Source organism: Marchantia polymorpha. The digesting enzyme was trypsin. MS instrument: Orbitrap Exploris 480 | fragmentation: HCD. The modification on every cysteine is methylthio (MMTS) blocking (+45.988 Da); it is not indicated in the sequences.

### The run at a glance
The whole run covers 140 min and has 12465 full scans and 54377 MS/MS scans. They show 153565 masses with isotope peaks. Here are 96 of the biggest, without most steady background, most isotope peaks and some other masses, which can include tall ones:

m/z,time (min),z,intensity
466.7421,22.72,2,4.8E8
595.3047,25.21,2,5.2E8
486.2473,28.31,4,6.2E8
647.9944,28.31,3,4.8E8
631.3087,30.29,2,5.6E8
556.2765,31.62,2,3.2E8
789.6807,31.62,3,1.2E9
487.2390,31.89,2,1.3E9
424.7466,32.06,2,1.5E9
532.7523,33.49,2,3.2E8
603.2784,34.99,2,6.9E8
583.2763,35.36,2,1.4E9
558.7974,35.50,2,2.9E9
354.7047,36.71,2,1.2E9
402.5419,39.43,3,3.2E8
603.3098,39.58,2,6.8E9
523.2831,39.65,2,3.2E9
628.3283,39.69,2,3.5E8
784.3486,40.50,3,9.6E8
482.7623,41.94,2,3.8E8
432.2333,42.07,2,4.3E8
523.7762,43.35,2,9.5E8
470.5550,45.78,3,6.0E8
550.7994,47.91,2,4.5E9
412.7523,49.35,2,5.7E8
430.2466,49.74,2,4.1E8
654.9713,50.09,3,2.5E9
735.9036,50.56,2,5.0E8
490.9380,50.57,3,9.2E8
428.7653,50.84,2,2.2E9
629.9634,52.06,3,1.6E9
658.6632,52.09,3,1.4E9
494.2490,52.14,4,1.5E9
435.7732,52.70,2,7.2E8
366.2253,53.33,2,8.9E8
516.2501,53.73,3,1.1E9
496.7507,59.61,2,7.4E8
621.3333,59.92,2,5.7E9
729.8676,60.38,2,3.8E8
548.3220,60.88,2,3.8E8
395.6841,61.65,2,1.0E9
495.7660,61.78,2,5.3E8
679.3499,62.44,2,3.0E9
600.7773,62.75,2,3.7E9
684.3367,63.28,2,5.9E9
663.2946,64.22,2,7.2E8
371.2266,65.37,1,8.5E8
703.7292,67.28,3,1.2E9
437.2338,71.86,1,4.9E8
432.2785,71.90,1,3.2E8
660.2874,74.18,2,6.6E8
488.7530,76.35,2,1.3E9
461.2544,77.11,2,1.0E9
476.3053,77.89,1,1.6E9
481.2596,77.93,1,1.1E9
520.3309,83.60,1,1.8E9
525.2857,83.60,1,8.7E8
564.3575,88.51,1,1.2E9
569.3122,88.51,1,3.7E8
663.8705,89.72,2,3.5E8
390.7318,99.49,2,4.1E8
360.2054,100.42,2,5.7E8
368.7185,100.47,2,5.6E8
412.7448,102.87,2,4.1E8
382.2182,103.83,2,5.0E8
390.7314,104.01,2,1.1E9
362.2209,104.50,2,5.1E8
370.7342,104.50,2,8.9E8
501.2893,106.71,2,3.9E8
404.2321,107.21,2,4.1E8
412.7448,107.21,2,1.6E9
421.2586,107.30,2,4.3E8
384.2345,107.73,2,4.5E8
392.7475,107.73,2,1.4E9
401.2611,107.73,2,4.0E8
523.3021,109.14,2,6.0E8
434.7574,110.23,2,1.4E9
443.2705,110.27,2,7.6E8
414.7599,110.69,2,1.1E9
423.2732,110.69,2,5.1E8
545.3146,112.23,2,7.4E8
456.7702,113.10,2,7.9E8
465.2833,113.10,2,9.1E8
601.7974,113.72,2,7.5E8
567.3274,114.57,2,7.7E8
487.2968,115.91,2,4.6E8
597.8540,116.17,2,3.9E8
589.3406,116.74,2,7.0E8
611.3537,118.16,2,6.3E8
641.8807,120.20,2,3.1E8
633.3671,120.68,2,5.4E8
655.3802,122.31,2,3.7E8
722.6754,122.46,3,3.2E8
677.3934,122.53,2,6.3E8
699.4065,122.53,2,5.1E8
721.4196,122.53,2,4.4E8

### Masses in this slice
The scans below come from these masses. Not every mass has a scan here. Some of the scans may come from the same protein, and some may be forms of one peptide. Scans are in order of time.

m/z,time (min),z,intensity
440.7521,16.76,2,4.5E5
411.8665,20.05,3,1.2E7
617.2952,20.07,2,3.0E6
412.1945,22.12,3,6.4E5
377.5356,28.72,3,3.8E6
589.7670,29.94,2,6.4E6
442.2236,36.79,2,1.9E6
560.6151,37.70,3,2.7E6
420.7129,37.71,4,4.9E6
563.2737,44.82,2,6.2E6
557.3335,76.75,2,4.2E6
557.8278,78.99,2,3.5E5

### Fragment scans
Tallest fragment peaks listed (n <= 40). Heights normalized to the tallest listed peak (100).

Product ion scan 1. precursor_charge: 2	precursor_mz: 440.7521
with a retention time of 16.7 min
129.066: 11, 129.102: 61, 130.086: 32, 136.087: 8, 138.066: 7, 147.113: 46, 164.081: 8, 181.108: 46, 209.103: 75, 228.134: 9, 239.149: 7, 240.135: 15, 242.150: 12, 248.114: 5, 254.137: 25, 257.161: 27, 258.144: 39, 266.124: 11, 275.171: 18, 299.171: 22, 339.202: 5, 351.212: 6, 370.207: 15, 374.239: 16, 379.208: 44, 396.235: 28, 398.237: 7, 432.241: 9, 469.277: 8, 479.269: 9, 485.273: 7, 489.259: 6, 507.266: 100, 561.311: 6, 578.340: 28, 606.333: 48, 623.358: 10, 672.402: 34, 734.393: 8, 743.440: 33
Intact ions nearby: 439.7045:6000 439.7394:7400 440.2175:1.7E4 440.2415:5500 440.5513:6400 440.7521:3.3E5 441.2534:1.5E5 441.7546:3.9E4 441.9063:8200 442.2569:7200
Ranked matches:
1) HAGLQVQK, confident
Fragment annotation: 129.066: AG internal, 129.102: y1-H2O, 130.086: y1-NH3, 147.113: y1, 181.108: a2, 209.103: b2, 228.134: QV internal, 242.150: LQ internal, 248.114: b3-H2O, 254.137: b5(2+), 257.161: y2-H2O, 258.144: y2-NH3, 266.124: b3, 275.171: y2, 299.171: GLQ internal, 351.212: a4, 370.207: AGLQ internal, 374.239: y3, 379.208: b4, 398.237: GLQV internal, 432.241: parent-NH3(2+), 469.277: LQVQ internal, 479.269: a5, 485.273: y4-NH3, 489.259: b5-H2O, 507.266: b5, 578.340: a6, 606.333: b6, 672.402: y6, 734.393: b7, 743.440: y7

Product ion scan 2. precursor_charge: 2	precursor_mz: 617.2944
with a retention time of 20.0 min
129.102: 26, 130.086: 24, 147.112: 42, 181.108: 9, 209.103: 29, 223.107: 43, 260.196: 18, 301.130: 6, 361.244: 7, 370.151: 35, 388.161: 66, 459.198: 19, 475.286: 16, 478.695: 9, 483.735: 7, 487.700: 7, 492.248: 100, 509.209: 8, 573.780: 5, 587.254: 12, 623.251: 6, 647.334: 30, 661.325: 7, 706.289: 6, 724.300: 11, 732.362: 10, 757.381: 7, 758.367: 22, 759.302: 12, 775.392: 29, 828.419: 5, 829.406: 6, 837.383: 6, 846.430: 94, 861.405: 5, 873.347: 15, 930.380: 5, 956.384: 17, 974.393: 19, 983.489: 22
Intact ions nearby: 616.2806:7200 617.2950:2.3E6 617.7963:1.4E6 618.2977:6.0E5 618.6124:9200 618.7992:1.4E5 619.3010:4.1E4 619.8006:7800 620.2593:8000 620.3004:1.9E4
Ranked matches:
1) SYHAQGDNTLK, confident
Fragment annotation: 129.102: y1-H2O, 130.086: y1-NH3, 147.112: y1, 181.108: HA-CO internal, 209.103: HA internal, 223.107: a2, 260.196: y2, 301.130: YH internal, 361.244: y3, 370.151: b3-H2O, 388.161: b3, 459.198: b4, 475.286: y4, 478.695: b9-H2O(2+), 483.735: y9-NH3(2+), 487.700: b9(2+), 492.248: y9(2+), 573.780: y10(2+), 587.254: b5, 647.334: y6, 757.381: y7-H2O, 758.367: y7-NH3, 759.302: b7, 775.392: y7, 828.419: y8-H2O, 829.406: y8-NH3, 846.430: y8, 873.347: b8, 956.384: b9-H2O, 974.393: b9, 983.489: y9

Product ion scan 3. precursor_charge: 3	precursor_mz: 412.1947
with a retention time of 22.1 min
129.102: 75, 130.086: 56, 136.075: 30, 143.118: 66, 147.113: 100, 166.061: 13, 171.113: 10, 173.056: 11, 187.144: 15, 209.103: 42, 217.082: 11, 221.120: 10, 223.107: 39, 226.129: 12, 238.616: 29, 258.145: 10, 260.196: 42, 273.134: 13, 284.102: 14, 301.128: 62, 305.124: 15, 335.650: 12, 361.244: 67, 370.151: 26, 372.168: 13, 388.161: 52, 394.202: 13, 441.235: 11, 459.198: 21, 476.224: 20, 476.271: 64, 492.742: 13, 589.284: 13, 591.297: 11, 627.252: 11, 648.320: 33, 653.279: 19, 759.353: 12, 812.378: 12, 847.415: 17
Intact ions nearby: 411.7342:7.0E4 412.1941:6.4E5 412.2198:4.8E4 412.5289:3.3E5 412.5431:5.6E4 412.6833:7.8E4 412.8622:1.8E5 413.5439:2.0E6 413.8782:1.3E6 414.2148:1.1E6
Against scan 2, this peptide measures about 0.99 Da heavier. Shared peaks include scan 2's b3, b4, y1, y2 and y3. Moved by the same mass, divided by the ion's charge: that scan's y4 to 476.271, y6 to 648.320, y8 to 847.415, y9(2+) to 492.742.
Ranked matches:
1) SYHAQGDN[Deamidated]TLK, confident
Fragment annotation: 129.102: y1-H2O, 130.086: y1-NH3, 136.075: imm Y, 147.113: y1, 173.056: GD internal, 209.103: HA internal, 217.082: N[Deamidated]T internal, 223.107: a2, 260.196: y2, 273.134: YH-CO internal, 301.128: YH internal, 361.244: y3, 370.151: b3-H2O, 372.168: YHA internal, 388.161: b3, 459.198: b4, 476.271: y4, 492.742: y9(2+), 591.297: y5, 627.252: b6-NH3, 648.320: y6, 759.353: y7-NH3, 847.415: y8

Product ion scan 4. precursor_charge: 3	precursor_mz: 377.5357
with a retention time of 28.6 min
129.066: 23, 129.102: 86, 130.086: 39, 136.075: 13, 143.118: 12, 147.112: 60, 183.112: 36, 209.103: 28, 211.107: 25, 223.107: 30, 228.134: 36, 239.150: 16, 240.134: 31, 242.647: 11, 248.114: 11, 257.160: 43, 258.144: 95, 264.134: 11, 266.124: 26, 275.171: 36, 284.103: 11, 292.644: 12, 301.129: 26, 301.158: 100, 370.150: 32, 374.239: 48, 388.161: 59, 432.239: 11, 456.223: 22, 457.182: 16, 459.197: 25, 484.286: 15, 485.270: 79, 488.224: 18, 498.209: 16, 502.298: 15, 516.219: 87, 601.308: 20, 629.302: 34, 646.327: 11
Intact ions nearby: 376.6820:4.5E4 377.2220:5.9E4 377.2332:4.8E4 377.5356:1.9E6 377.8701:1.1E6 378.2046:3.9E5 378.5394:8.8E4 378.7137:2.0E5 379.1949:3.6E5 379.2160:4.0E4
Against scan 1, this peptide measures about 250.10 Da heavier. Recurring here: scan 1's y1, y2 and y3. Moved by the same mass: scan 1's b2 to 459.197 (b4 here), b3 to 516.219 (b5 here), b4 to 629.302 (b6 here).
Ranked matches:
1) SYHAGLQVQK, confident
Fragment annotation: 129.066: AG internal, 129.102: y1-H2O, 130.086: y1-NH3, 136.075: imm Y, 147.112: y1, 209.103: HA internal, 223.107: a2, 228.134: QV internal, 257.160: y2-H2O, 258.144: y2-NH3, 266.124: HAG internal, 275.171: y2, 301.129: YH internal, 370.150: b3-H2O, 374.239: y3, 388.161: b3, 432.239: y8-NH3(2+), 459.197: b4, 484.286: y4-H2O, 485.270: y4-NH3, 488.224: a5, 498.209: b5-H2O, 502.298: y4, 516.219: b5, 601.308: a6, 629.302: b6

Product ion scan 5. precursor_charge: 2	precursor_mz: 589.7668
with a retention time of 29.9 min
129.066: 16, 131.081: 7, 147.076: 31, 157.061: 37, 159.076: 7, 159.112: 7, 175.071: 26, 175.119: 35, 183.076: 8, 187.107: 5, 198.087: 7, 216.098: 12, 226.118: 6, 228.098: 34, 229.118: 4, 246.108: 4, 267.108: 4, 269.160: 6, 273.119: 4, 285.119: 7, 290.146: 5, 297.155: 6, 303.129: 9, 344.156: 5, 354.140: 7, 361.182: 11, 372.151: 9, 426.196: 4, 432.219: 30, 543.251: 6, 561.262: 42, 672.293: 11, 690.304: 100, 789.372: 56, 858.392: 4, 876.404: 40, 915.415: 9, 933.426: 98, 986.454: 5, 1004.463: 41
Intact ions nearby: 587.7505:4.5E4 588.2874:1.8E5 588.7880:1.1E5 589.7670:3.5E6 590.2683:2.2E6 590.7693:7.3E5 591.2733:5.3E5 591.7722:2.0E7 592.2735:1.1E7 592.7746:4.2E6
Ranked matches:
1) SSAGSVEEAADR, confident
Fragment annotation: 129.066: AG internal, 131.081: SA-CO internal, 147.076: a2, 157.061: b2-H2O, 159.076: SA internal, 159.112: SV-CO internal, 175.071: b2, 175.119: y1, 187.107: SV internal, 198.087: SAG-H2O internal, 216.098: SAG internal, 228.098: b3-H2O, 229.118: VE internal, 246.108: b3, 273.119: y2-NH3, 285.119: b4-H2O, 290.146: y2, 303.129: b4, 344.156: y3-NH3, 361.182: y3, 372.151: b5-H2O, 432.219: y4, 543.251: y5-H2O, 561.262: y5, 672.293: y6-H2O, 690.304: y6, 789.372: y7, 858.392: y8-H2O, 876.404: y8, 915.415: y9-H2O, 933.426: y9, 986.454: y10-H2O, 1004.463: y10

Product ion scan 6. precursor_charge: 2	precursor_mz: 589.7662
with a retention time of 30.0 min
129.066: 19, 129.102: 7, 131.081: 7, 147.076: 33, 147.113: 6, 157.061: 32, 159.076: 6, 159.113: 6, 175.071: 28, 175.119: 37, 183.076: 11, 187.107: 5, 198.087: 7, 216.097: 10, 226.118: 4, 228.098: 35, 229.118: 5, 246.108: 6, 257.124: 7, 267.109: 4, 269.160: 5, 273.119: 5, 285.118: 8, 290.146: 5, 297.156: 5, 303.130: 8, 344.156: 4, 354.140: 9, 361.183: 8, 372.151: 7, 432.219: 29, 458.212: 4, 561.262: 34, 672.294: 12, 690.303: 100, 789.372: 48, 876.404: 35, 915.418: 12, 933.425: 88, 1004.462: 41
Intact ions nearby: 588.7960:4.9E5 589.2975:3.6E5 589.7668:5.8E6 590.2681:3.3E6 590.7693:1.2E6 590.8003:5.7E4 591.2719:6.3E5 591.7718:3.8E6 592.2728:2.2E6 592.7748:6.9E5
The same precursor as scan 5 and at about the same time. The peaks in common include scan 5's y3, y4, y5, y6, y7, y8, y9 and y10.
Ranked matches:
1) SSAGSVEEAADR, confident
Fragment annotation: 129.066: AG internal, 131.081: SA-CO internal, 147.076: a2, 157.061: b2-H2O, 159.076: SA internal, 159.113: SV-CO internal, 175.071: b2, 175.119: y1, 187.107: SV internal, 198.087: SAG-H2O internal, 216.097: SAG internal, 228.098: b3-H2O, 229.118: VE internal, 246.108: b3, 273.119: y2-NH3, 285.118: b4-H2O, 290.146: y2, 303.130: b4, 344.156: y3-NH3, 361.183: y3, 372.151: b5-H2O, 432.219: y4, 458.212: y9-H2O(2+), 561.262: y5, 672.294: y6-H2O, 690.303: y6, 789.372: y7, 876.404: y8, 915.418: y9-H2O, 933.425: y9, 1004.462: y10

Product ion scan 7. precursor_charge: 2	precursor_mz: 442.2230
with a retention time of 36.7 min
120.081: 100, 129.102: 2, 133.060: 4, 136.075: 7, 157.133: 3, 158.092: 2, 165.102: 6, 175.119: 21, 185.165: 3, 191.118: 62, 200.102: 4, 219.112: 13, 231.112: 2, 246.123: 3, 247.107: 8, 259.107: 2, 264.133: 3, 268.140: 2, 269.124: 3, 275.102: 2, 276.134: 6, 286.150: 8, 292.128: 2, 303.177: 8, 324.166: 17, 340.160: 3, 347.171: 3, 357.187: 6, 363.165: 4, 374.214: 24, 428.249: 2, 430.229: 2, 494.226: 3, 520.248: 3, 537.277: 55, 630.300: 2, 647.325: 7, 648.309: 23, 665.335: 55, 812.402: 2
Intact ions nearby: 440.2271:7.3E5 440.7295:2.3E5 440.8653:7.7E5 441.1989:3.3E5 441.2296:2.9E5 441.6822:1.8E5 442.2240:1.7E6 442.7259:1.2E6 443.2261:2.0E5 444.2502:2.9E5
Ranked matches:
1) AFQYAQR, confident
Fragment annotation: 120.081: imm F, 136.075: imm Y, 158.092: y1-NH3, 175.119: y1, 191.118: a2, 200.102: AQ internal, 219.112: b2, 264.133: QY-CO internal, 276.134: FQ internal, 286.150: y2-NH3, 292.128: QY internal, 303.177: y2, 347.171: b3, 357.187: y3-NH3, 363.165: QYA internal, 374.214: y3, 520.248: y4-NH3, 537.277: y4, 648.309: y5-NH3, 665.335: y5, 812.402: y6

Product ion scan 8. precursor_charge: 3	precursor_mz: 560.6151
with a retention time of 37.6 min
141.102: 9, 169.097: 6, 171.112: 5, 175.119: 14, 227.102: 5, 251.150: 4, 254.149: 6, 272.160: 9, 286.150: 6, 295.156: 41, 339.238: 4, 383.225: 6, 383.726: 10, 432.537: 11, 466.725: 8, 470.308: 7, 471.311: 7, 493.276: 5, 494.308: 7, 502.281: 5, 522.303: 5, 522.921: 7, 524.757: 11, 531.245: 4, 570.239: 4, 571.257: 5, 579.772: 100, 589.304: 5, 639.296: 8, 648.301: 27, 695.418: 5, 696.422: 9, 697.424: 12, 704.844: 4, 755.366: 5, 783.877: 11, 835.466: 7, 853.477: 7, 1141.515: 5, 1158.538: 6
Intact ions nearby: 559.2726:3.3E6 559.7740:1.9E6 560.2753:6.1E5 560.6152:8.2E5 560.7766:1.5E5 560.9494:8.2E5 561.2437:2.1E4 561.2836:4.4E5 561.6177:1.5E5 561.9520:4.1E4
Ranked matches:
1) LGTIHPEVEDERER, confident
Fragment annotation: 171.112: b2, 175.119: y1, 227.102: PE internal, 251.150: IH internal, 254.149: b3-H2O, 272.160: b3, 286.150: y2-H2O, 295.156: y4(2+), 466.725: y7(2+), 494.308: a5, 522.303: b5, 522.921: y13(3+), 531.245: y8(2+), 570.239: PEVED internal, 571.257: y9-NH3(2+), 579.772: y9(2+), 589.304: y4, 639.296: y10-H2O(2+), 648.301: y10(2+), 704.844: y11(2+), 755.366: y12(2+), 783.877: y13(2+), 1141.515: y9-NH3, 1158.538: y9

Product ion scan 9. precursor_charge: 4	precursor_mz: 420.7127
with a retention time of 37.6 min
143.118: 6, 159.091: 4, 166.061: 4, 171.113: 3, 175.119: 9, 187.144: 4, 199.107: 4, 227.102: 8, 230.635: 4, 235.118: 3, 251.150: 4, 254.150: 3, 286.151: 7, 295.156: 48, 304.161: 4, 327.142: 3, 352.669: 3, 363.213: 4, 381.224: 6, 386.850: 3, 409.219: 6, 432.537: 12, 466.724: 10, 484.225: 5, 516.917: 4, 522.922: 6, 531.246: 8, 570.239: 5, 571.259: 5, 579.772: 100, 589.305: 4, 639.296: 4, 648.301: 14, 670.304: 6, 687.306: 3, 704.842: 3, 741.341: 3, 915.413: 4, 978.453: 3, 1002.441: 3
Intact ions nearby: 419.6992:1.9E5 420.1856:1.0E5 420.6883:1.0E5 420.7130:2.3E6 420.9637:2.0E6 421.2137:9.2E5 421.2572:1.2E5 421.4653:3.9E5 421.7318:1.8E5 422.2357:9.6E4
The same neutral mass as scan 8, at another charge and at about the same time. Recurring here: scan 8's y4, y4(2+), y7(2+), y8(2+), y9(2+), y10(2+), y11(2+) and y13(3+).
Ranked matches:
1) LGTIHPEVEDERER, confident
Fragment annotation: 143.118: a2, 171.113: b2, 175.119: y1, 199.107: PE-CO internal, 227.102: PE internal, 230.635: y3(2+), 235.118: HP internal, 251.150: IH internal, 254.150: b3-H2O, 286.151: y2-H2O, 295.156: y4(2+), 304.161: y2, 352.669: y5(2+), 386.850: y9(3+), 409.219: GTIH internal, 432.537: y10(3+), 466.724: y7(2+), 522.922: y13(3+), 531.246: y8(2+), 570.239: PEVED internal, 571.259: y9-NH3(2+), 579.772: y9(2+), 589.305: y4, 639.296: y10-H2O(2+), 648.301: y10(2+), 687.306: y5-NH3, 704.842: y11(2+), 915.413: y7-NH3

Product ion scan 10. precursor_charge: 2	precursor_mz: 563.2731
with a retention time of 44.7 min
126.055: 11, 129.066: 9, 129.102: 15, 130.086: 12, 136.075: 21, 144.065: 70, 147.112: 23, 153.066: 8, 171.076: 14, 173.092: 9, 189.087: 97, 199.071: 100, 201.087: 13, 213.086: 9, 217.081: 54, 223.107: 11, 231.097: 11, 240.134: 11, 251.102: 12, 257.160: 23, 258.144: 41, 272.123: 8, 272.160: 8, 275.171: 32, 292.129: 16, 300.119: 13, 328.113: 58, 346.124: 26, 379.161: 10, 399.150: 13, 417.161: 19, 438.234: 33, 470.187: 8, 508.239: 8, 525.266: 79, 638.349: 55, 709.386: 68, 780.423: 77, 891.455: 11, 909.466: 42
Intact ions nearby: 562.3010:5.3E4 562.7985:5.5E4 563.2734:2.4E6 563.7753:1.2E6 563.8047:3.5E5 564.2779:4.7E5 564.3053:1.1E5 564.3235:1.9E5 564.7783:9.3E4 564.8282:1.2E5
Ranked matches:
1) DTEAALSYQK, confident
Fragment annotation: 129.102: y1-H2O, 130.086: y1-NH3, 136.075: imm Y, 147.112: y1, 173.092: EA-CO internal, 189.087: a2, 199.071: b2-H2O, 201.087: EA internal, 213.086: TE-H2O internal, 217.081: b2, 223.107: SY-CO internal, 231.097: TE internal, 251.102: SY internal, 257.160: y2-H2O, 258.144: y2-NH3, 272.123: EAA internal, 272.160: ALS internal, 275.171: y2, 292.129: YQ internal, 328.113: b3-H2O, 346.124: b3, 379.161: SYQ internal, 399.150: b4-H2O, 417.161: b4, 438.234: y3, 470.187: b5-H2O, 508.239: y4-NH3, 525.266: y4, 638.349: y5, 709.386: y6, 780.423: y7, 891.455: y8-H2O, 909.466: y8

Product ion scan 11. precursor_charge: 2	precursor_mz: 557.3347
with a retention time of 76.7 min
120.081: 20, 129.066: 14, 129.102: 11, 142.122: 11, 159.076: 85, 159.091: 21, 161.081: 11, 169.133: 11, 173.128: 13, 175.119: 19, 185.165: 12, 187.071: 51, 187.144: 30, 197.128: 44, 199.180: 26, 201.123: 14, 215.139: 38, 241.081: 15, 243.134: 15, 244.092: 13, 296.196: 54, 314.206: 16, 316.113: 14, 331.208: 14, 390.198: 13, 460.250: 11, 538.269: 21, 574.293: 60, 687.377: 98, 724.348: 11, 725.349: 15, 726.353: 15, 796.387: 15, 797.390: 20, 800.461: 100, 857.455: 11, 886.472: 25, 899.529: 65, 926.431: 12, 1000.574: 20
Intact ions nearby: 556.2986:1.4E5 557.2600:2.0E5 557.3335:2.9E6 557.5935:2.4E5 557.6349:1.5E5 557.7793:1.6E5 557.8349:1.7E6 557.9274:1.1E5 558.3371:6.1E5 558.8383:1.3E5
Ranked matches:
1) LTVLLNEVGR, confident
Fragment annotation: 173.128: TV-CO internal, 175.119: y1, 187.144: a2, 197.128: b2-H2O, 201.123: TV internal, 215.139: b2, 244.092: NE internal, 296.196: b3-H2O, 314.206: b3, 331.208: y3, 460.250: y4, 574.293: y5, 687.377: y6, 800.461: y7, 899.529: y8, 1000.574: y9

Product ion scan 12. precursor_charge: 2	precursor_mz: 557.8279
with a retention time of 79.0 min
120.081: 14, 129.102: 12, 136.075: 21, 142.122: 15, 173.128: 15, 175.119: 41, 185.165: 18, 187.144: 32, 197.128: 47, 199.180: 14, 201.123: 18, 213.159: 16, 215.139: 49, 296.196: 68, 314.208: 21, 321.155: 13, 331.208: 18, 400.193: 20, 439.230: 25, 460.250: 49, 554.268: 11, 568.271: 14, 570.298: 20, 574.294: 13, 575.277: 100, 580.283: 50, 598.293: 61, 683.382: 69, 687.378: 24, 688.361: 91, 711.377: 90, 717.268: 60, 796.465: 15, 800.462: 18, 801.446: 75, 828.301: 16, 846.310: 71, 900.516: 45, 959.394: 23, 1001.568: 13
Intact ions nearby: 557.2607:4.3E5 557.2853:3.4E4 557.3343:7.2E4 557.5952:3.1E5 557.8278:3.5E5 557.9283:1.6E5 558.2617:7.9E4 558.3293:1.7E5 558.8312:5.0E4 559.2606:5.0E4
Compared with scan 11, this peptide measures about 0.99 Da heavier. The peaks in common include that scan's b2, b3, y1, y3 and y4. Shifted by that mass: scan 11's y5 to 575.277, y6 to 688.361, y7 to 801.446, y8 to 900.516, y9 to 1001.568.
Ranked matches:
1) LTVLLN[Deamidated]EVGR, confident
Fragment annotation: 173.128: TV-CO internal, 175.119: y1, 185.165: VL-CO internal, 187.144: a2, 197.128: b2-H2O, 201.123: TV internal, 213.159: VL internal, 215.139: b2, 296.196: b3-H2O, 314.208: b3, 331.208: y3, 460.250: y4, 575.277: y5, 688.361: y6, 801.446: y7, 900.516: y8, 1001.568: y9

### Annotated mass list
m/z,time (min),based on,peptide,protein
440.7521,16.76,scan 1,HAGLQVQK,MalT-like TPR region domain-containing protein (A0A176WC15)
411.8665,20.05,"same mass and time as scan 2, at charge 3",SYHAQGDNTLK,MalT-like TPR region domain-containing protein (A0A176WC15)
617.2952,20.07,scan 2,SYHAQGDNTLK,MalT-like TPR region domain-containing protein (A0A176WC15)
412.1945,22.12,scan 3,SYHAQGDN[Deamidated]TLK,MalT-like TPR region domain-containing protein (A0A176WC15)
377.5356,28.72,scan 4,SYHAGLQVQK,MalT-like TPR region domain-containing protein (A0A176WC15)
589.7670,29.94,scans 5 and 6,SSAGSVEEAADR,MalT-like TPR region domain-containing protein (A0A176WC15)
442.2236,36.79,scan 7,AFQYAQR,MalT-like TPR region domain-containing protein (A0A176WC15)
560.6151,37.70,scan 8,LGTIHPEVEDERER,MalT-like TPR region domain-containing protein (A0A176WC15)
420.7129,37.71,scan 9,LGTIHPEVEDERER,MalT-like TPR region domain-containing protein (A0A176WC15)
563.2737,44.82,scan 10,DTEAALSYQK,MalT-like TPR region domain-containing protein (A0A176WC15)
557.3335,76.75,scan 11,LTVLLNEVGR,MalT-like TPR region domain-containing protein (A0A176WC15)
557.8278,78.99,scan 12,LTVLLN[Deamidated]EVGR,MalT-like TPR region domain-containing protein (A0A176WC15)

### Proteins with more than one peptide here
- Scans 1, 2, 3, 4, 5, 6, 7, 8, 9, 10, 11 and 12: 8 peptides of MalT-like TPR region domain-containing protein (AXG93_4295s1260, A0A176WC15). These scans cover residues 149-166, 249-258, 388-399, 452-461 and 583-606 of its 668 residues.